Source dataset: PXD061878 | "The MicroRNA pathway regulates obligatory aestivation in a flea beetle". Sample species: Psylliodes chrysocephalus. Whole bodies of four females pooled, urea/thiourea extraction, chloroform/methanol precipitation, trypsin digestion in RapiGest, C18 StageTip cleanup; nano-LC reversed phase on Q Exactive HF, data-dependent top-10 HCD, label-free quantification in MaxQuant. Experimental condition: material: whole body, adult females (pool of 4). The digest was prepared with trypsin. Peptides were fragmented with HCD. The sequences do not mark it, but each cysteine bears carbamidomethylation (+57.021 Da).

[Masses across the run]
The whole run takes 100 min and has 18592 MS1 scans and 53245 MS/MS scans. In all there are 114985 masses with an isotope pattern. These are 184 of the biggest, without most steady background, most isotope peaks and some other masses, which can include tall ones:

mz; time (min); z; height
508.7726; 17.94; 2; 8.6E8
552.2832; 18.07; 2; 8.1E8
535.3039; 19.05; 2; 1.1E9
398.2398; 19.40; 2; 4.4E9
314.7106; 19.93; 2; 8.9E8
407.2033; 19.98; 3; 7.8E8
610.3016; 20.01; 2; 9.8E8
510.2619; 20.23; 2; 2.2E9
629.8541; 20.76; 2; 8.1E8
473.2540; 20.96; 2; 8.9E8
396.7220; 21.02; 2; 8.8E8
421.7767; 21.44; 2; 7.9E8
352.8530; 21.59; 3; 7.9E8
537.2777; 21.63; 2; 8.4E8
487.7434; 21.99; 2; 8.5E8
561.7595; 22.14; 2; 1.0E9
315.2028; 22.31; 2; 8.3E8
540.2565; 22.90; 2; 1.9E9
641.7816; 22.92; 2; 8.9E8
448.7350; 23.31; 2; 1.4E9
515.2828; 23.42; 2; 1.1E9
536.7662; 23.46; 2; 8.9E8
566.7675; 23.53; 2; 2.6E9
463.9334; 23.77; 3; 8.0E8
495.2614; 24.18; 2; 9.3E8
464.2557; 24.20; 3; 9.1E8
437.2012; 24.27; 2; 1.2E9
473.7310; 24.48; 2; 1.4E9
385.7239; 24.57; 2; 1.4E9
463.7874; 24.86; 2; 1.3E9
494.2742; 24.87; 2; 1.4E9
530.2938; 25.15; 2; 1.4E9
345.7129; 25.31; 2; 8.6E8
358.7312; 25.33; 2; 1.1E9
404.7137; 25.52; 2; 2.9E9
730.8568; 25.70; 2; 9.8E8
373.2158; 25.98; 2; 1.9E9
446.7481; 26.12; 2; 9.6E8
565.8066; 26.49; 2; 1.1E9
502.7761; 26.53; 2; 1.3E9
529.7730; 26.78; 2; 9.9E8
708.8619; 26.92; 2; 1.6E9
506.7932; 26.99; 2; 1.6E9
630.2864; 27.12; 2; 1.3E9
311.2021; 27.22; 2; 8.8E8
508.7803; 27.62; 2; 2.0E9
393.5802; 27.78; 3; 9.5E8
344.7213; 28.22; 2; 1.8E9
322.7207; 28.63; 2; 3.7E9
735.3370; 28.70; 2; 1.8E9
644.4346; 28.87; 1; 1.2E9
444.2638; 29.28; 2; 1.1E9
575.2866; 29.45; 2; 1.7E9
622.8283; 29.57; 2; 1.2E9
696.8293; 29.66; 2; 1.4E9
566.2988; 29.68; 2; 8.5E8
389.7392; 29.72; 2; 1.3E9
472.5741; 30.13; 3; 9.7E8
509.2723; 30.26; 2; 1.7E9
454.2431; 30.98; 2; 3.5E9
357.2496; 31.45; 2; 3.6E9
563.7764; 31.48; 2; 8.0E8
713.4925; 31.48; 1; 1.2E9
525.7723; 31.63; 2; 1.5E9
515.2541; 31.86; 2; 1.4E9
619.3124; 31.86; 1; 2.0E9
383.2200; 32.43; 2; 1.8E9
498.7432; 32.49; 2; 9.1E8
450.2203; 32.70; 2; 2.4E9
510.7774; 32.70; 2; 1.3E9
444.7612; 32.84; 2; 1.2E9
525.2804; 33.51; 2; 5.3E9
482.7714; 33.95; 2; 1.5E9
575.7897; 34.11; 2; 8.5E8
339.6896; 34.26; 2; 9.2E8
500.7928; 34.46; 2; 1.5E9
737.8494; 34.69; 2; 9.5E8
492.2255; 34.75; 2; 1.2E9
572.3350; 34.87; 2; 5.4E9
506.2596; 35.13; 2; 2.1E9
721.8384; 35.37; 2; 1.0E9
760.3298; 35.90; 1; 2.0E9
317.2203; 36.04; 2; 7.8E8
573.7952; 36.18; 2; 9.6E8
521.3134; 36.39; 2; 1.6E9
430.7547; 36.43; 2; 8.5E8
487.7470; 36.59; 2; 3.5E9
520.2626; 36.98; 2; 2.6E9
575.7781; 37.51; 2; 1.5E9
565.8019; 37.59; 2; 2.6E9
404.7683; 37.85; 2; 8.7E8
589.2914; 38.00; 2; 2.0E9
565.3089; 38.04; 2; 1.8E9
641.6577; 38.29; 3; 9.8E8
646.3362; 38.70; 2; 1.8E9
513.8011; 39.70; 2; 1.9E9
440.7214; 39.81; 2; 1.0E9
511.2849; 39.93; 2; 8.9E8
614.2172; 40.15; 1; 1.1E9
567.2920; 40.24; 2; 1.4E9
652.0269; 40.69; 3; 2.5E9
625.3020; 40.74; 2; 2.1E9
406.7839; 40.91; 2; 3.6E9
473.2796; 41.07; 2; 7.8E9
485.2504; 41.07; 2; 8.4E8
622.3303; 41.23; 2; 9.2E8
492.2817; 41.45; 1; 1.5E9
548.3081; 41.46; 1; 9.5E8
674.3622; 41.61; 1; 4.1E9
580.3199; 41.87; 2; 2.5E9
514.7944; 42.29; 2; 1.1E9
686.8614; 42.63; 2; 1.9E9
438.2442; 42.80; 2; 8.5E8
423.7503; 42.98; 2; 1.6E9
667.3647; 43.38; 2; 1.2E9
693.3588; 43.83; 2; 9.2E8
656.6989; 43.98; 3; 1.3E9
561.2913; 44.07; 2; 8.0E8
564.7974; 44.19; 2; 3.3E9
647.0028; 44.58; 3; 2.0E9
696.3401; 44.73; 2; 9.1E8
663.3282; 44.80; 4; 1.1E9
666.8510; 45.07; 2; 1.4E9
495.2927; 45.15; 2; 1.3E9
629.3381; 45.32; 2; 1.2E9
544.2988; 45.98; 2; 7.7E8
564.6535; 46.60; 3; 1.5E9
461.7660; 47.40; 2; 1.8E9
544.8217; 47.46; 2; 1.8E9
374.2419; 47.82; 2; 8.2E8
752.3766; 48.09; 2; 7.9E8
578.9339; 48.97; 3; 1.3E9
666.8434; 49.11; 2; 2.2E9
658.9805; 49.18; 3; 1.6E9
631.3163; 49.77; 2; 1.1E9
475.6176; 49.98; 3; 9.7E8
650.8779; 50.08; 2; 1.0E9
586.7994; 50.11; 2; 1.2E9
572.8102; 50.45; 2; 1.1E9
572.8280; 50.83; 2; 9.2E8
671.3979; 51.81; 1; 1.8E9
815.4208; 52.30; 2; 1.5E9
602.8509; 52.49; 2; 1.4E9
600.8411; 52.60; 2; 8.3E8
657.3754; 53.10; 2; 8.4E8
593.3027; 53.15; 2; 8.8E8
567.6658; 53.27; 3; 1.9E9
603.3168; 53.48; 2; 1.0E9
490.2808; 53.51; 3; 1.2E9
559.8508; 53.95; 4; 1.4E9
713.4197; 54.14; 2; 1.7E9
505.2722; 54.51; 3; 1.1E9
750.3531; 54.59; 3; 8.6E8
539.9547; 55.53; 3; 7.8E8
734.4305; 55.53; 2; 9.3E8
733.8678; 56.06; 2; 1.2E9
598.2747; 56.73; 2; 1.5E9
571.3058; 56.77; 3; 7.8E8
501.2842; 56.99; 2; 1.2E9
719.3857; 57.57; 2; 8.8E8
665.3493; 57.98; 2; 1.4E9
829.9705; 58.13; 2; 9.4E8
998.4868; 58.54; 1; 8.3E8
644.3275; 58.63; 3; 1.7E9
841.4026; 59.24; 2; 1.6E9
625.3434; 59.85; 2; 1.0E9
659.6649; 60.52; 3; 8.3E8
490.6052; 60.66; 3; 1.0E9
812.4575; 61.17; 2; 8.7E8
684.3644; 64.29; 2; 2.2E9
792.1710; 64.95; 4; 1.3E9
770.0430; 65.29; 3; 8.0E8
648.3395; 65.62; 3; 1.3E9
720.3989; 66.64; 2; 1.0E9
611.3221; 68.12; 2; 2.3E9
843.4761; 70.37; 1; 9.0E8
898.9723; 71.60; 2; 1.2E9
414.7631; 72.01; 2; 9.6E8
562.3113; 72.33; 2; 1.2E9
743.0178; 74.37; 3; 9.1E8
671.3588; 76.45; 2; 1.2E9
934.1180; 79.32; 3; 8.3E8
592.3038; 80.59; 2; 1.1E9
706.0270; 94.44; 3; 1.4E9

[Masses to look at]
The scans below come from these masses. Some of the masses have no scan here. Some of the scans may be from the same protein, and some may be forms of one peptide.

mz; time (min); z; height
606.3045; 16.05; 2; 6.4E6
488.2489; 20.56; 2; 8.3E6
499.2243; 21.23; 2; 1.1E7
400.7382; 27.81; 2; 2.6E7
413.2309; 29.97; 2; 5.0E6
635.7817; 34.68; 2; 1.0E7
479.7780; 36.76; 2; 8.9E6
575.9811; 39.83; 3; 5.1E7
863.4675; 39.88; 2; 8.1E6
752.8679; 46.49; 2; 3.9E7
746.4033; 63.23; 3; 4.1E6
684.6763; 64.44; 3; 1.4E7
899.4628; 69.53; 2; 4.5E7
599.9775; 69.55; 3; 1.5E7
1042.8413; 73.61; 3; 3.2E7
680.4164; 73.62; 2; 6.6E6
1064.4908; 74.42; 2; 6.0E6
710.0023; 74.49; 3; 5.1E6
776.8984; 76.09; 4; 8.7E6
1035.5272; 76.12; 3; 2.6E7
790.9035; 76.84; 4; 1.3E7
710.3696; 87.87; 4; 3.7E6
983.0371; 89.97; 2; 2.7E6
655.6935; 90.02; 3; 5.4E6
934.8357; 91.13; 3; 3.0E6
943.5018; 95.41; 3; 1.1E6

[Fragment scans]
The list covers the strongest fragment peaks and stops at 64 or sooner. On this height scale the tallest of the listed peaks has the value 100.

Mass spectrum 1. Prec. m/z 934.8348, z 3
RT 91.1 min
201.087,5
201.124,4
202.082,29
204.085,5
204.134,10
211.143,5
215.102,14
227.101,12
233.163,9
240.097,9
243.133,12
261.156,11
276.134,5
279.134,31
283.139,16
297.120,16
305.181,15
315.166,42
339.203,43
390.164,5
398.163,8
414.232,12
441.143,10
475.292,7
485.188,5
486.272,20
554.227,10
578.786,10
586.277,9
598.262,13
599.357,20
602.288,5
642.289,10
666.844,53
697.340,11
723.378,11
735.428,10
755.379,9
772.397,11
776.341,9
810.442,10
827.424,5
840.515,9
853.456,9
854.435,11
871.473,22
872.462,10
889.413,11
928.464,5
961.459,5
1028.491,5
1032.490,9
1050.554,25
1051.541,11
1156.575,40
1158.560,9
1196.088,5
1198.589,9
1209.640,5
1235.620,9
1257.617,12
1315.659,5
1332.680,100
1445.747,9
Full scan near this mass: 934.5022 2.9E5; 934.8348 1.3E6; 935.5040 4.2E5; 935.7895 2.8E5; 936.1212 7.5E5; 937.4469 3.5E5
Match: SNLVGMGIVPLQFLPGQN[Deamidated]AEFLGLTGK via the M+1 peak, probability 90%
Protein: Cytoplasmic aconitate hydratase (PSYICH_LOCUS13773, A0A9P0DBD9)
Interpreted peaks: 201.087 = AE internal; 201.124 = y4-NH3²⁺; 202.082 = b2; 204.134 = y2; 211.143 = PL internal; 233.163 = FL-CO internal; 261.156 = FL internal; 276.134 = QF internal; 283.139 = PGQ internal; 305.181 = y3; 315.166 = b3; 339.203 = PLQ internal; 398.163 = PGQN[Deamidated] internal; 414.232 = b4; 475.292 = y5; 486.272 = PLQF internal; 599.357 = PLQFL internal; 602.288 = b6; 642.289 = b7-NH3; 666.844 = y13²⁺; 723.378 = y14²⁺; 735.428 = y7; 755.379 = b8-NH3; 772.397 = b8; 853.456 = b9-H2O; 854.435 = b9-NH3; 871.473 = b9; 1050.554 = y10; 1235.620 = y12; 1315.659 = y13-NH3; 1332.680 = y13; 1445.747 = y14

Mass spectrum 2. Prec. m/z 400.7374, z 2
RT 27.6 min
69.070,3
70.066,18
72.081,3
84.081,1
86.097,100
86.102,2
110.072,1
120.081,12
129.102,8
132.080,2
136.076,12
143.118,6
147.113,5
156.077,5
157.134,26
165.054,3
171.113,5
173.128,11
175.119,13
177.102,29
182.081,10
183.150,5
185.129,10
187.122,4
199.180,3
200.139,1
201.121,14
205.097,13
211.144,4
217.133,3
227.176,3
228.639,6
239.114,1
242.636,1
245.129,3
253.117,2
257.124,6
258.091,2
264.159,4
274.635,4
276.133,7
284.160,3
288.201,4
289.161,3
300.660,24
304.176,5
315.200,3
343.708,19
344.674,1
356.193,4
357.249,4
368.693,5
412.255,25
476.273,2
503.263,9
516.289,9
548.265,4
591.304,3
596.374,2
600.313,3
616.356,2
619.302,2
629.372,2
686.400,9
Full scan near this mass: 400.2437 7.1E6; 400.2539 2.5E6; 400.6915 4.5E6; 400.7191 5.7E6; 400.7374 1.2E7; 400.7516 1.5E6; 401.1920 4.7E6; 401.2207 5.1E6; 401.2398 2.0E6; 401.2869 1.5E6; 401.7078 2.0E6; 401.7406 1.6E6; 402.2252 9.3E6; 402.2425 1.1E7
Match: GFAIPPAK, probability 55%
Protein: Cytoplasmic aconitate hydratase (PSYICH_LOCUS13773, A0A9P0DBD9), if the peptide is right
Interpreted peaks: 70.066 = imm P; 84.081 = imm K-NH3; 86.097 = imm L/I; 120.081 = imm F; 129.102 = y1-H2O; 147.113 = y1; 157.134 = AI-CO internal; 177.102 = a2; 183.150 = IP-CO internal; 185.129 = AI internal; 200.139 = y2-H2O; 201.121 = y2-NH3; 205.097 = b2; 211.144 = IP internal; 276.133 = b3; 315.200 = y3; 412.255 = y4; 596.374 = y6

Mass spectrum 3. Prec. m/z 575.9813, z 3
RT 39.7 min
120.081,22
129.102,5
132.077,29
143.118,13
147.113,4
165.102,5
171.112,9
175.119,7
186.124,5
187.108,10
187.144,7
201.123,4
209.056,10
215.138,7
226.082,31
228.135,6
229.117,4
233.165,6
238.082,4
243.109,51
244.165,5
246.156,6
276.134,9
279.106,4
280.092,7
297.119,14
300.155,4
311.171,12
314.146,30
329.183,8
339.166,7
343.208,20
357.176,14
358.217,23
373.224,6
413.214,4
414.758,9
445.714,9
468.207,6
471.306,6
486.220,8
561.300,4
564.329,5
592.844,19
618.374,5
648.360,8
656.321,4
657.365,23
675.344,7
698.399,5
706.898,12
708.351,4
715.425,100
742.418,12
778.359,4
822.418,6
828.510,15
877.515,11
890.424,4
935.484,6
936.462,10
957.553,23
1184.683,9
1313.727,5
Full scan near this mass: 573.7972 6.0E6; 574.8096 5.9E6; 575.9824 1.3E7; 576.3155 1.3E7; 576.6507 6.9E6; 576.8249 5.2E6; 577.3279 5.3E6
Match: NQAVEGGIEIPFKPAR, probability 99%
Protein: Cytoplasmic aconitate hydratase (PSYICH_LOCUS13773, A0A9P0DBD9)
Interpreted peaks: 120.081 = imm F; 143.118 = AV-CO internal; 171.112 = AV internal; 175.119 = y1; 201.123 = VE-CO internal; 226.082 = b2-NH3; 228.135 = GGI internal; 229.117 = VE internal; 243.109 = b2; 246.156 = y2; 297.119 = b3-NH3; 300.155 = AVE internal; 314.146 = b3; 343.208 = y3; 357.176 = AVEG internal; 358.217 = y6²⁺; 373.224 = PFK internal; 413.214 = b4; 414.758 = y7²⁺; 471.306 = y4; 564.329 = y10²⁺; 592.844 = y11²⁺; 618.374 = y5; 648.360 = y12-H2O²⁺; 657.365 = y12²⁺; 698.399 = y6-NH3; 706.898 = y13²⁺; 715.425 = y6; 742.418 = y14²⁺; 828.510 = y7; 957.553 = y8; 1184.683 = y11; 1313.727 = y12

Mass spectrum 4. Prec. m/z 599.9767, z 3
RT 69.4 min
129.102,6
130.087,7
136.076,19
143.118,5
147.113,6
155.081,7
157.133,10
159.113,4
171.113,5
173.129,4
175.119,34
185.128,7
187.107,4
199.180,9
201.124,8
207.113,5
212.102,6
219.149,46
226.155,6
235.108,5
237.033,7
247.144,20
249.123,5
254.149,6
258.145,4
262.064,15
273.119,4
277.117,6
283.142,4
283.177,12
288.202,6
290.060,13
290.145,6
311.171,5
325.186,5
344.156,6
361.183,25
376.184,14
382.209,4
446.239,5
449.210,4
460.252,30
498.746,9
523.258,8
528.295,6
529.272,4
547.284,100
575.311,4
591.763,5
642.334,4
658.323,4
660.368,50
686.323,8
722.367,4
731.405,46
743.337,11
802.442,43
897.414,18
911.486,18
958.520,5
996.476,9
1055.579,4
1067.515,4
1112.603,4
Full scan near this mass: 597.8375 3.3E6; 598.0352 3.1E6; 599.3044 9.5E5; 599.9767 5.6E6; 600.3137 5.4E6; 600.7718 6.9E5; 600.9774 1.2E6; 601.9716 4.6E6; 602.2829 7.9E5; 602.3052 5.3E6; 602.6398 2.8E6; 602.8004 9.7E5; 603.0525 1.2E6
Match: FVEFYGPGVAALSVADR, probability 99%
Protein: Cytoplasmic aconitate hydratase (PSYICH_LOCUS13773, A0A9P0DBD9)
Interpreted peaks: 136.076 = imm Y; 143.118 = VA-CO internal; 155.081 = GP internal; 157.133 = AL-CO internal; 159.113 = SV-CO internal; 171.113 = VA internal; 173.129 = LS-CO internal; 175.119 = y1; 185.128 = AL internal; 187.107 = SV internal; 201.124 = LS internal; 212.102 = GPG internal; 219.149 = a2; 247.144 = b2; 249.123 = EF-CO internal; 254.149 = PGV internal; 258.145 = SVA internal; 273.119 = y2-NH3; 277.117 = EF internal; 290.145 = y2; 311.171 = GPGV internal; 325.186 = PGVA internal; 344.156 = y3-NH3; 361.183 = y3; 376.184 = b3; 460.252 = y4; 523.258 = b4; 528.295 = y11²⁺; 529.272 = y5-H2O; 547.284 = y5; 658.323 = a5; 660.368 = y6; 686.323 = b5; 731.405 = y7; 743.337 = b6; 802.442 = y8; 897.414 = b8; 958.520 = y10; 996.476 = b9; 1055.579 = y11; 1067.515 = b10; 1112.603 = y12

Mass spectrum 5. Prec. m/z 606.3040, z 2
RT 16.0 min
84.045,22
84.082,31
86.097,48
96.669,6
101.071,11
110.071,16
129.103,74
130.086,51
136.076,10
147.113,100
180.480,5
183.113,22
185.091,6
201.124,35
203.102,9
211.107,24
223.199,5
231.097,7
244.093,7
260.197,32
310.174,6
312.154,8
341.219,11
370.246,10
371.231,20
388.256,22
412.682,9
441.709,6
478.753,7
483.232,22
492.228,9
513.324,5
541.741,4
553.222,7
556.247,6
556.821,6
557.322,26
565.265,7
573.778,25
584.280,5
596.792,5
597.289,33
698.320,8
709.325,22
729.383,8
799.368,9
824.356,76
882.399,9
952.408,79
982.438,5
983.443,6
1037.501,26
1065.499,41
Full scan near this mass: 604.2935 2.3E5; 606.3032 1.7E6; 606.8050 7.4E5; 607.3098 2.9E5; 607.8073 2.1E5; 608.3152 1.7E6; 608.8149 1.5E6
Match: [Gln->pyro-Glu]-QTNRPEDQIK, probability 80%
Protein: Cytoplasmic aconitate hydratase (PSYICH_LOCUS13773, A0A9P0DBD9), if the peptide is right
Interpreted peaks: 84.045 = a1; 84.082 = imm K-NH3; 86.097 = imm L/I; 101.071 = imm Q; 129.103 = y1-H2O; 130.086 = y1-NH3; 147.113 = y1; 185.091 = a2; 244.093 = DQ internal; 260.197 = y2; 370.246 = y3-H2O; 371.231 = y3-NH3; 388.256 = y3; 412.682 = b7²⁺; 483.232 = b4; 709.325 = b6; 729.383 = y6; 824.356 = b7; 952.408 = b8; 1037.501 = a9; 1065.499 = b9

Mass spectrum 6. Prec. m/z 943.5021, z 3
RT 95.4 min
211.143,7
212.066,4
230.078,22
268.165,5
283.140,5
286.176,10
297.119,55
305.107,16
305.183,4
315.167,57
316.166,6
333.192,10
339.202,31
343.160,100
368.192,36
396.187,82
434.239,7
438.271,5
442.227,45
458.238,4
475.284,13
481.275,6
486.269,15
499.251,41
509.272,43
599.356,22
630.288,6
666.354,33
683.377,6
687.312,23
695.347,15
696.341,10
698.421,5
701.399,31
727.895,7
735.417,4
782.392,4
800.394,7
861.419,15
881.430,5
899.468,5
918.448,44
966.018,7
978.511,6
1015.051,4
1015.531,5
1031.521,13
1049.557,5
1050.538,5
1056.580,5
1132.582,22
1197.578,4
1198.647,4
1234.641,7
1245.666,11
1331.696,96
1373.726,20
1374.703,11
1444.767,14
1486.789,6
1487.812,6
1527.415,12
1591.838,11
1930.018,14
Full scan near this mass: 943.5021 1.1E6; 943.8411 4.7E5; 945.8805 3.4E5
Match: [Formyl]-SNLVGMGIVPLQFLPGQNAEFLGLTGK, probability 90%
Protein: Cytoplasmic aconitate hydratase (PSYICH_LOCUS13773, A0A9P0DBD9)
Interpreted peaks: 211.143 = PL internal; 212.066 = b2-H2O; 230.078 = b2; 268.165 = LPG internal; 283.140 = PGQ internal; 286.176 = y6-NH3²⁺; 305.183 = y3; 315.167 = a3; 339.202 = PLQ internal; 343.160 = b3; 438.271 = VPLQ internal; 442.227 = b4; 475.284 = y5; 486.269 = PLQF internal; 499.251 = b5; 599.356 = PLQFL internal; 630.288 = b6; 666.354 = y13²⁺; 687.312 = b7; 782.392 = b8-H2O; 800.394 = b8; 899.468 = b9; 978.511 = b10-H2O; 1015.051 = y19²⁺; 1049.557 = y10; 1234.641 = y12; 1331.696 = y13; 1444.767 = y14; 1591.838 = y15; 1930.018 = y18

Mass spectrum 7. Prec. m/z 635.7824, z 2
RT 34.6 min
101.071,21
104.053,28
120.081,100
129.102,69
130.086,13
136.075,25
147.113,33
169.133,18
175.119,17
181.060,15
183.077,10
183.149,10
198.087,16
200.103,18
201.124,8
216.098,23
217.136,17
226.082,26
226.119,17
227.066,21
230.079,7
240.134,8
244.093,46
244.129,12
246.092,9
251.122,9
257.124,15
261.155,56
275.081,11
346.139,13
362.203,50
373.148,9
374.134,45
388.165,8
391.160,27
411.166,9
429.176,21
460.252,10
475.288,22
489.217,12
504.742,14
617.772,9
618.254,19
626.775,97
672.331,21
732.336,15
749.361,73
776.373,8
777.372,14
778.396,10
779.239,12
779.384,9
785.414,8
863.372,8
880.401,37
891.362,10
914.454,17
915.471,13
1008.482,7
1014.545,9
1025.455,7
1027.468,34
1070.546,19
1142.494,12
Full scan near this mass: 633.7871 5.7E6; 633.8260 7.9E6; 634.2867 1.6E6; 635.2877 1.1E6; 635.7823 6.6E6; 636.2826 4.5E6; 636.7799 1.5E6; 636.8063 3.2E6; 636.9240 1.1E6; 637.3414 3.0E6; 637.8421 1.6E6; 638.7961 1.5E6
Match: QDFMNCLTNK, probability 99%
Protein: Cytoplasmic aconitate hydratase (PSYICH_LOCUS13773, A0A9P0DBD9)
Interpreted peaks: 101.071 = a1; 104.053 = imm M; 120.081 = imm F; 129.102 = y1-H2O; 130.086 = y1-NH3; 147.113 = y1; 216.098 = a2; 226.082 = b2-H2O; 227.066 = b2-NH3; 244.093 = b2; 244.129 = y2-NH3; 246.092 = MN internal; 261.155 = y2; 275.081 = NC internal; 362.203 = y3; 373.148 = b3-H2O; 374.134 = b3-NH3; 388.165 = NCL internal; 391.160 = b3; 475.288 = y4; 626.775 = parent-H2O²⁺; 732.336 = y6-NH3; 749.361 = y6; 863.372 = y7-NH3; 880.401 = y7; 1027.468 = y8; 1142.494 = y9

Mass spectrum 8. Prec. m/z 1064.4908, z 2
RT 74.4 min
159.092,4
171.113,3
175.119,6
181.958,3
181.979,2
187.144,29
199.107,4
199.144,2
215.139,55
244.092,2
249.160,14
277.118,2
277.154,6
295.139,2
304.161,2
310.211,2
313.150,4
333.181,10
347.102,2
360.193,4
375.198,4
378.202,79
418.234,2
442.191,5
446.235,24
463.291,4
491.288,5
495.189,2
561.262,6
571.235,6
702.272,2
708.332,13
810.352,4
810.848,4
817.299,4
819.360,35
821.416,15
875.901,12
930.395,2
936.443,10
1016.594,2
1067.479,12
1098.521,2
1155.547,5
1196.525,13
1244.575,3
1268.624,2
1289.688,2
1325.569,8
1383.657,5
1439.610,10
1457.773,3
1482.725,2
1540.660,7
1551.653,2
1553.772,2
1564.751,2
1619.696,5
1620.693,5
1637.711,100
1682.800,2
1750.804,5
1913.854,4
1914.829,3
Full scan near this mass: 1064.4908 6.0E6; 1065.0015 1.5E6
Match: TIYLPTNEEMDIFDAAER, probability 90%
Protein: Cytoplasmic aconitate hydratase (PSYICH_LOCUS13773, A0A9P0DBD9)
Interpreted peaks: 171.113 = PT-CO internal; 175.119 = y1; 187.144 = a2; 199.107 = PT internal; 215.139 = b2; 244.092 = NE internal; 249.160 = IY-CO internal; 277.154 = IY internal; 295.139 = PTN-H2O internal; 304.161 = y2; 313.150 = PTN internal; 360.193 = b3-H2O; 375.198 = y3; 378.202 = b3; 442.191 = PTNE internal; 446.235 = y4; 463.291 = a4; 491.288 = b4; 561.262 = y5; 571.235 = PTNEE internal; 702.272 = PTNEEM internal; 708.332 = y6; 810.352 = y14-H2O²⁺; 810.848 = y14-NH3²⁺; 819.360 = y14²⁺; 821.416 = y7; 875.901 = y15²⁺; 936.443 = y8; 1067.479 = y9; 1196.525 = y10; 1325.569 = y11; 1439.610 = y12; 1540.660 = y13; 1619.696 = y14-H2O; 1620.693 = y14-NH3; 1637.711 = y14; 1750.804 = y15; 1913.854 = y16

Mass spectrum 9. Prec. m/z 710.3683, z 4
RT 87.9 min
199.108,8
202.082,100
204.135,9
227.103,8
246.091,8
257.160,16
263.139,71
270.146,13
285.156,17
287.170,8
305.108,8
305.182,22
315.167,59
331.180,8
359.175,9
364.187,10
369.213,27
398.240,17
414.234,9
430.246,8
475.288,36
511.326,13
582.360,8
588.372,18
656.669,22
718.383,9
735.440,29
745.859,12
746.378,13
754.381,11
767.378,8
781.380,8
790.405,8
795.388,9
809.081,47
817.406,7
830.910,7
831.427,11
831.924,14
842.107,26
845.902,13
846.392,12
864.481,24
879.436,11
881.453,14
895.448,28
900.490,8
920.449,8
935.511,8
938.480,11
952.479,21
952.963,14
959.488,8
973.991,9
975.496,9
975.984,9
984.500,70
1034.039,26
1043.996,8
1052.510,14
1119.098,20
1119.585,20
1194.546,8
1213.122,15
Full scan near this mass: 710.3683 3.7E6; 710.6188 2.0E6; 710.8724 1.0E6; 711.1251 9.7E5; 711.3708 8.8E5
Match: none found

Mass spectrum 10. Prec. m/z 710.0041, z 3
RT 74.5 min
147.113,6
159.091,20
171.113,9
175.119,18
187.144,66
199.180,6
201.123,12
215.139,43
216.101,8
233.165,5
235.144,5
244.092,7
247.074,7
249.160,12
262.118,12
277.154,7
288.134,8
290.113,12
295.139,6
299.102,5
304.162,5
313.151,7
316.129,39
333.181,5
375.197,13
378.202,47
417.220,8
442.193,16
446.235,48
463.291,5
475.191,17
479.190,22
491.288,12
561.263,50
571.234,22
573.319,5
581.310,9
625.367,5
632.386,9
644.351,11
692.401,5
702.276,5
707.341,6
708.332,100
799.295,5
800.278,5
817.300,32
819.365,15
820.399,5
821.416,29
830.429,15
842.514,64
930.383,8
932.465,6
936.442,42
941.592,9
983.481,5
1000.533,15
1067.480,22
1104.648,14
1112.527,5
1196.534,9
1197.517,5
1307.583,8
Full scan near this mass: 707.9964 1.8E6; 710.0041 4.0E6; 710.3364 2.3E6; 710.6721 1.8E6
Same neutral mass as scan 8, at another charge and at about the same time. Shared peaks include that scan's y4, y5, y6, y7, y8, y9, y10 and y14²⁺.
Match: TIYLPTNEEMDIFDAAER, probability 99%
Protein: Cytoplasmic aconitate hydratase (PSYICH_LOCUS13773, A0A9P0DBD9)
Interpreted peaks: 175.119 = y1; 187.144 = a2; 215.139 = b2; 244.092 = NE internal; 247.074 = MD internal; 249.160 = IY-CO internal; 277.154 = IY internal; 295.139 = PTN-H2O internal; 304.162 = y2; 313.151 = PTN internal; 375.197 = y3; 378.202 = b3; 442.193 = PTNE internal; 446.235 = y4; 463.291 = a4; 491.288 = b4; 561.263 = y5; 571.234 = PTNEE internal; 702.276 = PTNEEM internal; 708.332 = y6; 819.365 = y14²⁺; 821.416 = y7; 932.465 = b8; 936.442 = y8; 1067.480 = y9; 1196.534 = y10; 1307.583 = b11

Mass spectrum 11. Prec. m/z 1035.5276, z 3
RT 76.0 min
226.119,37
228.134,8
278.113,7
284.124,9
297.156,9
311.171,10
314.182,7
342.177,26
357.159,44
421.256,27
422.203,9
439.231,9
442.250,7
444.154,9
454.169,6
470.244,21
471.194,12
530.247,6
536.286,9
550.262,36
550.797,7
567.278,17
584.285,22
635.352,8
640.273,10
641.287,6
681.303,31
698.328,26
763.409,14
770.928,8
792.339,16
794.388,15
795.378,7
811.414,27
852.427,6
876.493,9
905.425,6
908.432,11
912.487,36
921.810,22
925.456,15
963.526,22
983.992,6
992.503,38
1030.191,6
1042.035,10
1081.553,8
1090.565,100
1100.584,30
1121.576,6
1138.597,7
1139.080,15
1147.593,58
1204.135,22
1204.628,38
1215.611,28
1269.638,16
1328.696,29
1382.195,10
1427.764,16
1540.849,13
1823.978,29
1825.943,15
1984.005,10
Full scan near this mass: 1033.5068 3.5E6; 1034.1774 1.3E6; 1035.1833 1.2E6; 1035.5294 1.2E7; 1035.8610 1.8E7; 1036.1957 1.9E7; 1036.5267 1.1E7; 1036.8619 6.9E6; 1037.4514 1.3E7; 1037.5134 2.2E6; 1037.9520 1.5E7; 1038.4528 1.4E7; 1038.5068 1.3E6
Match: LGGNPQMINPVCPADLVIDHSIQVDFVR, probability 99%
Protein: Cytoplasmic aconitate hydratase (PSYICH_LOCUS13773, A0A9P0DBD9)
Interpreted peaks: 226.119 = PQ internal; 228.134 = b3; 284.124 = PAD internal; 311.171 = NPV internal; 314.182 = a4; 342.177 = b4; 357.159 = PQM internal; 421.256 = y3; 422.203 = b5-NH3; 439.231 = b5; 444.154 = CPAD internal; 470.244 = PQMI internal; 536.286 = y4; 550.262 = b6-NH3; 550.797 = y9²⁺; 584.285 = PQMIN internal; 635.352 = y5; 640.273 = PVCPAD internal; 681.303 = b7-NH3; 698.328 = b7; 763.409 = y6; 770.928 = y13²⁺; 794.388 = b8-NH3; 811.414 = b8; 876.493 = y7; 908.432 = b9-NH3; 912.487 = y16²⁺; 925.456 = b9; 963.526 = y8; 983.992 = y17-NH3²⁺; 992.503 = y17²⁺; 1042.035 = y18²⁺; 1081.553 = y19-H2O²⁺; 1090.565 = y19²⁺; 1100.584 = y9; 1121.576 = b11; 1139.080 = y20-NH3²⁺; 1147.593 = y20²⁺; 1204.135 = y21²⁺; 1204.628 = y21²⁺+i; 1215.611 = y10; 1269.638 = y22²⁺; 1328.696 = y11; 1382.195 = y24²⁺; 1427.764 = y12; 1540.849 = y13; 1823.978 = y16; 1984.005 = y17

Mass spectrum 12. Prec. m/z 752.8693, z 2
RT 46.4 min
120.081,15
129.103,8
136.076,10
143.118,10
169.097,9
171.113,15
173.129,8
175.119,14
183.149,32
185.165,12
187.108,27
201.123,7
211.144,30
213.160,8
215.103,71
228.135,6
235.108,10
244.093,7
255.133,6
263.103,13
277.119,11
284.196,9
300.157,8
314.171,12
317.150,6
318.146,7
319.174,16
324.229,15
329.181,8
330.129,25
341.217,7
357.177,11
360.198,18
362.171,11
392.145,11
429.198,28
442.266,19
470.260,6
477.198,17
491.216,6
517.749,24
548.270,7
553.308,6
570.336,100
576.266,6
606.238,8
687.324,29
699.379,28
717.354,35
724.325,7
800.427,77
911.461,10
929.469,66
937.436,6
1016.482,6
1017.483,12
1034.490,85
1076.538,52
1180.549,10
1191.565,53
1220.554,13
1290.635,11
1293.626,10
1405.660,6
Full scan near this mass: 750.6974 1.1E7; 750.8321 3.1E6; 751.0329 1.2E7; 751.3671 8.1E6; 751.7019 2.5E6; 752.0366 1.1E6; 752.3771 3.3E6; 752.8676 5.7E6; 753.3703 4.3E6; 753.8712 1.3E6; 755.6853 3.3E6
Match: VDVDFETEPLGQR, probability 99%
Protein: Cytoplasmic aconitate hydratase (PSYICH_LOCUS13773, A0A9P0DBD9)
Interpreted peaks: 120.081 = imm F; 143.118 = LG-CO internal; 171.113 = LG internal; 175.119 = y1; 183.149 = PL-CO internal; 187.108 = a2; 211.144 = PL internal; 215.103 = b2; 235.108 = DF-CO internal; 263.103 = DF internal; 277.119 = FE internal; 314.171 = b3; 330.129 = DVD internal; 360.198 = y3; 362.171 = VDF internal; 392.145 = DFE internal; 429.198 = b4; 477.198 = DVDF internal; 491.216 = VDFE internal; 548.270 = a5; 553.308 = y5-NH3; 570.336 = y5; 576.266 = b5; 699.379 = y6; 800.427 = y7; 911.461 = y8-H2O; 929.469 = y8; 1076.538 = y9; 1191.565 = y10; 1290.635 = y11; 1405.660 = y12

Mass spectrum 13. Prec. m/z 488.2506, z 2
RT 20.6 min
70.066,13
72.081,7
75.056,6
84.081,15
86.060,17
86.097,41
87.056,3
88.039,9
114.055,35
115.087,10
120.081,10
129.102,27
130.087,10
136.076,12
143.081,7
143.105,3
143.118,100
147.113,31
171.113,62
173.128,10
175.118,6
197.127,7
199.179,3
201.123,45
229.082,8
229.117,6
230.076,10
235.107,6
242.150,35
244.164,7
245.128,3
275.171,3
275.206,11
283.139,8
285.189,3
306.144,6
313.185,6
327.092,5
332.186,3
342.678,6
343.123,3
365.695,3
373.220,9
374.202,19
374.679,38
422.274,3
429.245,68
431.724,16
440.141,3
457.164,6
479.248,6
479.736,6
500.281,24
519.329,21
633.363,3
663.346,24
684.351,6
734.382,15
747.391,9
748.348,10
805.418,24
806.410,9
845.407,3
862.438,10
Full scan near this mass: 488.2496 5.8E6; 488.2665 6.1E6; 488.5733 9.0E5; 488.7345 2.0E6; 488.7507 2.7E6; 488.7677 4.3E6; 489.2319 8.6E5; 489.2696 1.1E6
Match: [Acetyl]-ADNNPFKK, probability 99%
Protein: Cytoplasmic aconitate hydratase (PSYICH_LOCUS13773, A0A9P0DBD9)
Interpreted peaks: 70.066 = imm P; 84.081 = imm K-NH3; 86.060 = a1; 87.056 = imm N; 88.039 = imm D; 114.055 = b1; 120.081 = imm F; 129.102 = y1-H2O; 130.087 = y1-NH3; 147.113 = y1; 229.082 = b2; 275.206 = y2; 343.123 = b3; 365.695 = y6-NH3²⁺; 373.220 = PFK internal; 422.274 = y3; 431.724 = y7²⁺; 440.141 = b4-NH3; 457.164 = b4; 479.248 = parent-H2O²⁺; 479.736 = parent-NH3²⁺; 519.329 = y4; 633.363 = y5; 845.407 = y7-NH3; 862.438 = y7

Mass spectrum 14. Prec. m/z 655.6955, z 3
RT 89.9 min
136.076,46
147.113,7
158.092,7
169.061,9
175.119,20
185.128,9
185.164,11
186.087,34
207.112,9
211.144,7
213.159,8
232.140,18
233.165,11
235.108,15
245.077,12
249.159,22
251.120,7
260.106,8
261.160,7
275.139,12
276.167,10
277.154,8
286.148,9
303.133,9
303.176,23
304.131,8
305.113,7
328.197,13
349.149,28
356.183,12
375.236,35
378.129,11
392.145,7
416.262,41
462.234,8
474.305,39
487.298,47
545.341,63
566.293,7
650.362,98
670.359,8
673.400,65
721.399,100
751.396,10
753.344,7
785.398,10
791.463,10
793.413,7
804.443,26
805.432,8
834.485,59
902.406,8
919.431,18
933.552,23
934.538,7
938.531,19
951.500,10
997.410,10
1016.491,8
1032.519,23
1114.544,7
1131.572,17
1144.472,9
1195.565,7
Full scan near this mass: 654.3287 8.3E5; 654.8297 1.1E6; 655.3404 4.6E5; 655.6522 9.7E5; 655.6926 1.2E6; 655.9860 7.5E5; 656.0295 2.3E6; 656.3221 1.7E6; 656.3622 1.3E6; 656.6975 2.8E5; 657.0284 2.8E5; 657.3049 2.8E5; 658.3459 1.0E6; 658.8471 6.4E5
Match: ANYLCSPLLVIAYAIAGR, probability 99%
Protein: Cytoplasmic aconitate hydratase (PSYICH_LOCUS13773, A0A9P0DBD9)
Interpreted peaks: 136.076 = imm Y; 158.092 = a2; 169.061 = b2-NH3; 175.119 = y1; 185.128 = IA internal; 185.164 = LV-CO internal; 186.087 = b2; 207.112 = AY-CO internal; 211.144 = PL internal; 213.159 = LV internal; 232.140 = y2; 235.108 = AY internal; 249.159 = YL-CO internal; 277.154 = YL internal; 286.148 = y3-NH3; 303.176 = y3; 349.149 = b3; 416.262 = y4; 462.234 = b4; 487.298 = y5; 650.362 = y6; 721.399 = y7; 834.485 = y8; 902.406 = b8-NH3; 919.431 = b8; 933.552 = y9; 1032.519 = b9

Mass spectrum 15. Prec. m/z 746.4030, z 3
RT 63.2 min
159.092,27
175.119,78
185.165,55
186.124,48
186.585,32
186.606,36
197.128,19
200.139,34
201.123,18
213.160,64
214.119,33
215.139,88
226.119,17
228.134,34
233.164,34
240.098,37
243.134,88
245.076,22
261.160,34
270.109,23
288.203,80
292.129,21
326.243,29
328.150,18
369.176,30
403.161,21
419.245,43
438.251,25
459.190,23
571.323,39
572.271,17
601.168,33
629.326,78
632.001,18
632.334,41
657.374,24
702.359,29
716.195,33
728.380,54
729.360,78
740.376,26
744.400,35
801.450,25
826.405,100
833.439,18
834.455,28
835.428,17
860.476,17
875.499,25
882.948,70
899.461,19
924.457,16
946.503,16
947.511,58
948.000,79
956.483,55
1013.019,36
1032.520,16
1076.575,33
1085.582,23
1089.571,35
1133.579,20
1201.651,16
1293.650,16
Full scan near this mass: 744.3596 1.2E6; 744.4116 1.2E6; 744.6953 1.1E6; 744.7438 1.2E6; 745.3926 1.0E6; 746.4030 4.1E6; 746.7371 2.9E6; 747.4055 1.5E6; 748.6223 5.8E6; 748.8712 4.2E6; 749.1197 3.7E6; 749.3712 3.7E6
Match: VLLFLGDSVTTD[Dehydrated]HISPAGSIGR, probability 20%; alternatively VLLFLGDSVTT[Dehydrated]DHISPAGSIGR, probability 10%; alternatively VLLFLGDSVT[Dehydrated]TDHISPAGSIGR, probability 10%
These differ only in where the modification sits.
Protein: Cytoplasmic aconitate hydratase (PSYICH_LOCUS13773, A0A9P0DBD9), if the peptide is right
Interpreted peaks (top candidate): 175.119 = y1; 185.165 = a2; 213.160 = b2; 226.119 = PAG internal; 326.243 = b3; 657.374 = y7; 740.376 = y15²⁺; 744.400 = y8; 826.405 = y17²⁺; 882.948 = y18²⁺; 956.483 = y19²⁺; 1013.019 = y20²⁺; 1293.650 = y13

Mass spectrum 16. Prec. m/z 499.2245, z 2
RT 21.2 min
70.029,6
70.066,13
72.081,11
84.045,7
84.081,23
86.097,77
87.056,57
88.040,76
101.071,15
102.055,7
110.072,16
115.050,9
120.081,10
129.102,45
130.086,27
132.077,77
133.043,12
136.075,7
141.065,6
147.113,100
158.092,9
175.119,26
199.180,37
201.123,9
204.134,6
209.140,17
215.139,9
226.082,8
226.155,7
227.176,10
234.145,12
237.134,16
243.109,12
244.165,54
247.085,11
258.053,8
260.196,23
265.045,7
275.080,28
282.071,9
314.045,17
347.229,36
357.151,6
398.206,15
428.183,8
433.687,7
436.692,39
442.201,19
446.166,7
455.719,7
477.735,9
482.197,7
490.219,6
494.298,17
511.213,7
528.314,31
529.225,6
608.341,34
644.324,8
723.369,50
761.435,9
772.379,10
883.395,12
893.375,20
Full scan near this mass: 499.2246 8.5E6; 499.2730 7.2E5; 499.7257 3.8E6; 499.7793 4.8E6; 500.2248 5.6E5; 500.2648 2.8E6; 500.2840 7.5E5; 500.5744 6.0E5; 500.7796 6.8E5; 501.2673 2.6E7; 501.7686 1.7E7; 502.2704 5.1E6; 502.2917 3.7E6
Match: NCDNFSIK, probability 99%
Protein: Cytoplasmic aconitate hydratase (PSYICH_LOCUS13773, A0A9P0DBD9)
Interpreted peaks: 84.081 = imm K-NH3; 86.097 = imm L/I; 87.056 = a1; 88.040 = imm D; 120.081 = imm F; 129.102 = y1-H2O; 130.086 = y1-NH3; 133.043 = imm C(cam); 147.113 = y1; 201.123 = SI internal; 247.085 = a2; 258.053 = b2-NH3; 260.196 = y2; 275.080 = b2; 347.229 = y3; 433.687 = y7-NH3²⁺; 442.201 = y7²⁺; 490.219 = parent-H2O²⁺; 494.298 = y4; 608.341 = y5; 723.369 = y6; 883.395 = y7

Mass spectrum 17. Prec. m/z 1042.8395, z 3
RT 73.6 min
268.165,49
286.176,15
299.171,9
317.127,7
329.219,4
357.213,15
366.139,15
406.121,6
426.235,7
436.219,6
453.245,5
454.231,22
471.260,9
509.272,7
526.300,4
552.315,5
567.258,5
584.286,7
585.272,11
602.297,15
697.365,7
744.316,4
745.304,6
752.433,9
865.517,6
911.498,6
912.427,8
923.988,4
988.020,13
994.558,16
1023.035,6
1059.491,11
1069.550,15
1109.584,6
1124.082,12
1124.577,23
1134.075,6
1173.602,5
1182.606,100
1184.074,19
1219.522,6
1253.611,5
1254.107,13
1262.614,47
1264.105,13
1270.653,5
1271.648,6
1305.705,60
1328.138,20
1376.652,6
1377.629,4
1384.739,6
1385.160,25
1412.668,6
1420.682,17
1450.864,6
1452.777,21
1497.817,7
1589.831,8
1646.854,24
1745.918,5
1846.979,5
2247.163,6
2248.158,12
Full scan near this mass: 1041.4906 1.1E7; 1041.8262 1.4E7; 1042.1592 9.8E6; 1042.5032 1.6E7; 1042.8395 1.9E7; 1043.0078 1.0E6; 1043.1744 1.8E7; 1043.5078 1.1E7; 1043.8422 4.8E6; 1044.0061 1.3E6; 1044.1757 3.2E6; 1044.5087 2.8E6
Match: ATIANMCPEYGATVGHFPVDEISLTYLR via the M+1 peak, probability 99%
Protein: Cytoplasmic aconitate hydratase (PSYICH_LOCUS13773, A0A9P0DBD9)
Interpreted peaks: 268.165 = b3-H2O; 286.176 = b3; 299.171 = IAN internal; 317.127 = ANM internal; 329.219 = a4; 357.213 = b4; 406.121 = NMC internal; 453.245 = b5-H2O; 454.231 = b5-NH3; 471.260 = b5; 552.315 = y4; 584.286 = b6-H2O; 585.272 = b6-NH3; 602.297 = b6; 744.316 = b7-H2O; 745.304 = b7-NH3; 752.433 = y6; 865.517 = y7; 923.988 = y16²⁺; 988.020 = y18²⁺; 994.558 = y8; 1069.550 = y19²⁺; 1109.584 = y9; 1134.075 = y20²⁺; 1173.602 = y21-H2O²⁺; 1182.606 = y21²⁺; 1253.611 = y22-H2O²⁺; 1254.107 = y22-NH3²⁺; 1262.614 = y22²⁺; 1305.705 = y11; 1328.138 = y23²⁺; 1376.652 = y24-NH3²⁺; 1385.160 = y24²⁺; 1420.682 = y25²⁺; 1452.777 = y12; 1589.831 = y13; 1646.854 = y14; 1745.918 = y15; 1846.979 = y16

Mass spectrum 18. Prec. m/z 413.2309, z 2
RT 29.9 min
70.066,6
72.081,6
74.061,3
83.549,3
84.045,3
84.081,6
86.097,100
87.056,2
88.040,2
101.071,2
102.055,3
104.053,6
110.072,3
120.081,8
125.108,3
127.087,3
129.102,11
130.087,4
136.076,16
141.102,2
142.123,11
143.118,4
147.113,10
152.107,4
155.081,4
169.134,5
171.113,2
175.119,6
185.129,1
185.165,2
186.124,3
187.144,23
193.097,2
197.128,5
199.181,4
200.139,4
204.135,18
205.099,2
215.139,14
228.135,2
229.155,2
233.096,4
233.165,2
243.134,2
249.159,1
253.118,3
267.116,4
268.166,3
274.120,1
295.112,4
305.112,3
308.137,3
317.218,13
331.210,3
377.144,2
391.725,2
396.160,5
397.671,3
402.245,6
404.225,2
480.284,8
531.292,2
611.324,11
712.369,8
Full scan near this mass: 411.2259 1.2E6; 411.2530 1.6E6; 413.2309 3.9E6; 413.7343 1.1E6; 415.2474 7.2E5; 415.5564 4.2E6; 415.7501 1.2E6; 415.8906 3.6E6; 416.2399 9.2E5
Match: LTMYLGK, probability 99%
Protein: Phosrestin-2 (PSYICH_LOCUS13388, A0A9P0D3Z7)
Interpreted peaks: 74.061 = imm T; 84.081 = imm K-NH3; 86.097 = imm L/I; 104.053 = imm M; 129.102 = y1-H2O; 130.087 = y1-NH3; 136.076 = imm Y; 143.118 = LG-CO internal; 147.113 = y1; 171.113 = LG internal; 186.124 = y2-H2O; 187.144 = a2; 197.128 = b2-H2O; 204.135 = y2; 205.099 = TM-CO internal; 215.139 = b2; 233.096 = TM internal; 267.116 = MY-CO internal; 295.112 = MY internal; 317.218 = y3; 396.160 = TMY internal; 404.225 = parent-H2O²⁺; 480.284 = y4; 611.324 = y5; 712.369 = y6

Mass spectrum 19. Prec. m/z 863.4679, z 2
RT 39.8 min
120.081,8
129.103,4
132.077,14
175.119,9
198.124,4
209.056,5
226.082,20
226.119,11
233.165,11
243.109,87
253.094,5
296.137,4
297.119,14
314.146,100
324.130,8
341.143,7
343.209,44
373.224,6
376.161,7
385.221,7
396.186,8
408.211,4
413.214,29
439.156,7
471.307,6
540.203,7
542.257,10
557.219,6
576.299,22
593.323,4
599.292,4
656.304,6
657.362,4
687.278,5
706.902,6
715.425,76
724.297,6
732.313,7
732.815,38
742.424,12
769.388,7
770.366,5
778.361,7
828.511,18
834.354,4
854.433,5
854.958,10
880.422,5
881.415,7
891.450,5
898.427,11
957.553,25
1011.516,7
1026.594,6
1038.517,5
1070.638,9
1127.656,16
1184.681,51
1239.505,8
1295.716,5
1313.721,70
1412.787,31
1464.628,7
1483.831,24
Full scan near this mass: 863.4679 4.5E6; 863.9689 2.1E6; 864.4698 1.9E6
Same neutral mass as scan 3, at another charge and at about the same time. Recurring here: scan 3's y6, y7, y8, y11, y12, y12²⁺, y13²⁺ and y14²⁺.
Match: NQAVEGGIEIPFKPAR, probability 99%
Protein: Cytoplasmic aconitate hydratase (PSYICH_LOCUS13773, A0A9P0DBD9)
Interpreted peaks: 120.081 = imm F; 175.119 = y1; 226.082 = b2-NH3; 243.109 = b2; 296.137 = b3-H2O; 297.119 = b3-NH3; 314.146 = b3; 343.209 = y3; 373.224 = PFK internal; 385.221 = a4; 396.186 = b4-NH3; 413.214 = b4; 471.307 = y4; 542.257 = b5; 656.304 = b7; 657.362 = y12²⁺; 706.902 = y13²⁺; 715.425 = y6; 742.424 = y14²⁺; 769.388 = b8; 828.511 = y7; 854.958 = parent-NH3²⁺; 880.422 = b9-H2O; 898.427 = b9; 957.553 = y8; 1011.516 = b10; 1070.638 = y9; 1127.656 = y10; 1184.681 = y11; 1295.716 = y12-H2O; 1313.721 = y12; 1412.787 = y13; 1483.831 = y14

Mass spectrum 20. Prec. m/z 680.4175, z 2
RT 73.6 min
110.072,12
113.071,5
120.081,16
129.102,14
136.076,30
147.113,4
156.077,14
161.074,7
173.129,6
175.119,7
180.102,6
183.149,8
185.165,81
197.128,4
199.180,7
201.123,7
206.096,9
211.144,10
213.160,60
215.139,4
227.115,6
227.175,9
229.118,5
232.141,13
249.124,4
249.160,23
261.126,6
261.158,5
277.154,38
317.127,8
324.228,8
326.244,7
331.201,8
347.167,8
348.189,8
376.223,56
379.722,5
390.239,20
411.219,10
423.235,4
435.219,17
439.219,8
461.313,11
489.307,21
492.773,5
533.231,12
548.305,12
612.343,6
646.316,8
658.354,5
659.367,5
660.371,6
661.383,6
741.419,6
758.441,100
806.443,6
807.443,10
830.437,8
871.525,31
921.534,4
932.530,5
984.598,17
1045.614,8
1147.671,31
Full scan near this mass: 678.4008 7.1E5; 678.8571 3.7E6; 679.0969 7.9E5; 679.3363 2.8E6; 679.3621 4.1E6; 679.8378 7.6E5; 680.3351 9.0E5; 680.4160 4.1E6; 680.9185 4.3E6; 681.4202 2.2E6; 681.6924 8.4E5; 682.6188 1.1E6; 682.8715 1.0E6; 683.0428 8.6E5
Match: VIYLLPLLSSNK, probability 99%
Protein: Phosrestin-2 (PSYICH_LOCUS13388, A0A9P0D3Z7)
Interpreted peaks: 129.102 = y1-H2O; 136.076 = imm Y; 147.113 = y1; 173.129 = LS-CO internal; 183.149 = LP-CO internal; 185.165 = a2; 199.180 = LL-CO internal; 201.123 = LS internal; 211.144 = LP internal; 213.160 = b2; 227.175 = LL internal; 249.160 = IY-CO internal; 261.158 = y2; 277.154 = IY internal; 324.228 = LLP internal; 331.201 = y6²⁺; 348.189 = y3; 376.223 = b3; 379.722 = y7²⁺; 390.239 = IYL internal; 435.219 = y4; 461.313 = a4; 489.307 = b4; 548.305 = y5; 661.383 = y6; 741.419 = y7-NH3; 758.441 = y7; 871.525 = y8; 984.598 = y9; 1147.671 = y10

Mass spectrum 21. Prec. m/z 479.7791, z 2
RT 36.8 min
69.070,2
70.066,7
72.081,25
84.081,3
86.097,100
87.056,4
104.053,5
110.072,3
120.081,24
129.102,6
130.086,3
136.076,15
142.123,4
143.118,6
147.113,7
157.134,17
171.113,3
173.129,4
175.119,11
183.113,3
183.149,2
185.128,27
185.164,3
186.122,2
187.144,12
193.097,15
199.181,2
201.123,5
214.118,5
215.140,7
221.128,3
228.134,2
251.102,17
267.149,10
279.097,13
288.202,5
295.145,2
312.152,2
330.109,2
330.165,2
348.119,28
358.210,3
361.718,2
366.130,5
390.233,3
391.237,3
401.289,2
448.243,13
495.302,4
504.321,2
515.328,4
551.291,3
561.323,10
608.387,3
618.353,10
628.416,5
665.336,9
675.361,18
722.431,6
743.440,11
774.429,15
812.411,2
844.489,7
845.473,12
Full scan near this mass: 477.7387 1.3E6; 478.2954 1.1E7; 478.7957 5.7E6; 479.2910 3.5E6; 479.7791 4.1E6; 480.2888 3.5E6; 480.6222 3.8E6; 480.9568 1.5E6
Match: IAVNICIR, probability 99%
Protein: Phosrestin-2 (PSYICH_LOCUS13388, A0A9P0D3Z7)
Interpreted peaks: 72.081 = imm V; 86.097 = imm L/I; 87.056 = imm N; 143.118 = AV-CO internal; 157.134 = a2; 171.113 = AV internal; 175.119 = y1; 185.128 = b2; 186.122 = VN-CO internal; 214.118 = VN internal; 228.134 = NI internal; 288.202 = y2; 561.323 = y4; 675.361 = y5; 774.429 = y6; 845.473 = y7

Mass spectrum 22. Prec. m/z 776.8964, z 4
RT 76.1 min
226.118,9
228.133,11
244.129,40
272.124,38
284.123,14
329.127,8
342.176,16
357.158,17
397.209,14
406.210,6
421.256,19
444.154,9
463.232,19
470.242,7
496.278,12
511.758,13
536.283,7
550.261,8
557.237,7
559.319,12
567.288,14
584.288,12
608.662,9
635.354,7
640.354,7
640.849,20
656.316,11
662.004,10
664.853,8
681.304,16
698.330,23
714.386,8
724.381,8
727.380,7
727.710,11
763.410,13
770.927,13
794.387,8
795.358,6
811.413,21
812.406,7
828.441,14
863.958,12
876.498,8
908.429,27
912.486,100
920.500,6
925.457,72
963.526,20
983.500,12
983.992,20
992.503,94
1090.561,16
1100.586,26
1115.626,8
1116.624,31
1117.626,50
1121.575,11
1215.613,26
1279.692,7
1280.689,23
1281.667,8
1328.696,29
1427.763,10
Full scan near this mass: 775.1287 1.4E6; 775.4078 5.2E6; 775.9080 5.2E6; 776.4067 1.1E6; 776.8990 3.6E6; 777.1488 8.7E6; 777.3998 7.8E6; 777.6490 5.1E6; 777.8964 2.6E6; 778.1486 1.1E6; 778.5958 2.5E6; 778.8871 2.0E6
Same neutral mass as scan 11, in a different charge state and at about the same time. Recurring here: that scan's y9, y10, y11, y12, y13²⁺, y16²⁺, y17²⁺ and y19²⁺.
Match: LGGNPQMINPVCPADLVIDHSIQVDFVR, probability 99%
Protein: Cytoplasmic aconitate hydratase (PSYICH_LOCUS13773, A0A9P0DBD9)
Interpreted peaks: 226.118 = PQ internal; 228.133 = b3; 284.123 = PAD internal; 329.127 = CPA internal; 342.176 = b4; 357.158 = PQM internal; 397.209 = PADL internal; 421.256 = y3; 444.154 = CPAD internal; 470.242 = PQMI internal; 496.278 = PADLV internal; 536.283 = y4; 550.261 = b6-NH3; 567.288 = b6; 584.288 = PQMIN internal; 608.662 = y16³⁺; 635.354 = y5; 662.004 = y17³⁺; 664.853 = y11²⁺; 681.304 = b7-NH3; 698.330 = b7; 714.386 = y12²⁺; 727.380 = y19³⁺; 727.710 = y19³⁺+i; 763.410 = y6; 770.927 = y13²⁺; 794.387 = b8-NH3; 811.413 = b8; 828.441 = y14²⁺; 863.958 = y15²⁺; 876.498 = y7; 908.429 = b9-NH3; 912.486 = y16²⁺; 925.457 = b9; 963.526 = y8; 983.500 = y17-H2O²⁺; 983.992 = y17-NH3²⁺; 992.503 = y17²⁺; 1090.561 = y19²⁺; 1100.586 = y9; 1121.575 = b11; 1215.613 = y10; 1328.696 = y11; 1427.763 = y12

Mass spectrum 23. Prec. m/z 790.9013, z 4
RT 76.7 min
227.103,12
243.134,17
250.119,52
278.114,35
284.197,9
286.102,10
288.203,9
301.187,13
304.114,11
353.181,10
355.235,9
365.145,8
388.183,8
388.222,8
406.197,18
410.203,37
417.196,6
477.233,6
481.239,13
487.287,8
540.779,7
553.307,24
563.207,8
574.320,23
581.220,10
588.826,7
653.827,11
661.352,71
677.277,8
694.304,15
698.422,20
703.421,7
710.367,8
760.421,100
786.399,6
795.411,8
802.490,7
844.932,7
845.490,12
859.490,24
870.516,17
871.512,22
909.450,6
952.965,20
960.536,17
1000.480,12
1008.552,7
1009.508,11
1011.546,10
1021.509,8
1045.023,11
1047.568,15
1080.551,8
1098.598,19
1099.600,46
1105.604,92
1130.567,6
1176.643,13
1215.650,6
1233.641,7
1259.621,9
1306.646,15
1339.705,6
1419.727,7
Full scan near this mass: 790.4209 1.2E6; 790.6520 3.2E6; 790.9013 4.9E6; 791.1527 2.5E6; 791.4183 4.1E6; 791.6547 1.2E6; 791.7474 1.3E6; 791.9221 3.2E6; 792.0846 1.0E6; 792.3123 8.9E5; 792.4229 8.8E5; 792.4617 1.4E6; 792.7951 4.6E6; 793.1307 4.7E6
Match: NYSSELPEPIFSHNVGLDLSTVVSSVSGPK via the M+1 peak, probability 90%
Protein: Cytoplasmic aconitate hydratase (PSYICH_LOCUS13773, A0A9P0DBD9)
Interpreted peaks: 227.103 = PE internal; 243.134 = EL internal; 250.119 = a2; 278.114 = b2; 286.102 = SSE-H2O internal; 301.187 = y3; 304.114 = SSE internal; 365.145 = b3; 388.222 = y4; 417.196 = SSEL internal; 487.287 = y5; 563.207 = b5-H2O; 574.320 = y6; 581.220 = b5; 661.352 = y7; 677.277 = b6-NH3; 694.304 = b6; 760.421 = y8; 786.399 = parent-NH3⁴⁺; 859.490 = y9; 960.536 = y10; 1000.480 = b18²⁺; 1047.568 = y11; 1233.641 = y24²⁺

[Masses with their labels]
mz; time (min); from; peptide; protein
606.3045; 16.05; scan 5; [Gln->pyro-Glu]-QTNRPEDQIK (uncertain); Cytoplasmic aconitate hydratase (A0A9P0DBD9), if the peptide is right
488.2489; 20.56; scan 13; [Acetyl]-ADNNPFKK; Cytoplasmic aconitate hydratase (A0A9P0DBD9)
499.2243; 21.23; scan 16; NCDNFSIK; Cytoplasmic aconitate hydratase (A0A9P0DBD9)
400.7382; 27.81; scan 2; GFAIPPAK (uncertain); Cytoplasmic aconitate hydratase (A0A9P0DBD9), if the peptide is right
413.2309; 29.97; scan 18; LTMYLGK; Phosrestin-2 (A0A9P0D3Z7)
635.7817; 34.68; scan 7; QDFMNCLTNK; Cytoplasmic aconitate hydratase (A0A9P0DBD9)
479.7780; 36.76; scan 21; IAVNICIR; Phosrestin-2 (A0A9P0D3Z7)
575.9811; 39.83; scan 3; NQAVEGGIEIPFKPAR; Cytoplasmic aconitate hydratase (A0A9P0DBD9)
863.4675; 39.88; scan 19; NQAVEGGIEIPFKPAR; Cytoplasmic aconitate hydratase (A0A9P0DBD9)
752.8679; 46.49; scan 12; VDVDFETEPLGQR; Cytoplasmic aconitate hydratase (A0A9P0DBD9)
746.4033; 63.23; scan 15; VLLFLGDSVTTD[Dehydrated]HISPAGSIGR (only a guess); Cytoplasmic aconitate hydratase (A0A9P0DBD9), if the peptide is right
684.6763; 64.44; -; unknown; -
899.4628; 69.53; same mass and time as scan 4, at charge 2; FVEFYGPGVAALSVADR; Cytoplasmic aconitate hydratase (A0A9P0DBD9)
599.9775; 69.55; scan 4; FVEFYGPGVAALSVADR; Cytoplasmic aconitate hydratase (A0A9P0DBD9)
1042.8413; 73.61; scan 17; ATIANMCPEYGATVGHFPVDEISLTYLR via the M+1 peak; Cytoplasmic aconitate hydratase (A0A9P0DBD9)
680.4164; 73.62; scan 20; VIYLLPLLSSNK; Phosrestin-2 (A0A9P0D3Z7)
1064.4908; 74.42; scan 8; TIYLPTNEEMDIFDAAER; Cytoplasmic aconitate hydratase (A0A9P0DBD9)
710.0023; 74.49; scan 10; TIYLPTNEEMDIFDAAER; Cytoplasmic aconitate hydratase (A0A9P0DBD9)
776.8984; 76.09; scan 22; LGGNPQMINPVCPADLVIDHSIQVDFVR; Cytoplasmic aconitate hydratase (A0A9P0DBD9)
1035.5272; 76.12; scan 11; LGGNPQMINPVCPADLVIDHSIQVDFVR; Cytoplasmic aconitate hydratase (A0A9P0DBD9)
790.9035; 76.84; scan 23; NYSSELPEPIFSHNVGLDLSTVVSSVSGPK via the M+1 peak; Cytoplasmic aconitate hydratase (A0A9P0DBD9)
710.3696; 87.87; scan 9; unknown; -
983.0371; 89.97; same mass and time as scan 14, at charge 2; ANYLCSPLLVIAYAIAGR; Cytoplasmic aconitate hydratase (A0A9P0DBD9)
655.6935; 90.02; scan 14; ANYLCSPLLVIAYAIAGR; Cytoplasmic aconitate hydratase (A0A9P0DBD9)
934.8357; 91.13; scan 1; SNLVGMGIVPLQFLPGQN[Deamidated]AEFLGLTGK via the M+1 peak; Cytoplasmic aconitate hydratase (A0A9P0DBD9)
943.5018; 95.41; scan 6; [Formyl]-SNLVGMGIVPLQFLPGQNAEFLGLTGK; Cytoplasmic aconitate hydratase (A0A9P0DBD9)

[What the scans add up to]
- Scans 1, 3, 4, 6, 7, 8, 10, 11, 12, 13, 14, 16, 17, 19, 22 and 23: 12 peptides of Cytoplasmic aconitate hydratase (PSYICH_LOCUS13773, A0A9P0DBD9). These scans cover residues 2-9, 50-57, 70-85, 110-137, 282-326, 350-379, 392-401, 553-583, 746-763 and 811-837 of its 894 residues. Scans 2, 5 and 15 may belong here too.
- Scans 18, 20 and 21: 3 peptides of Phosrestin-2 (PSYICH_LOCUS13388, A0A9P0D3Z7). These scans cover residues 17-23, 210-217 and 269-280 of its 378 residues.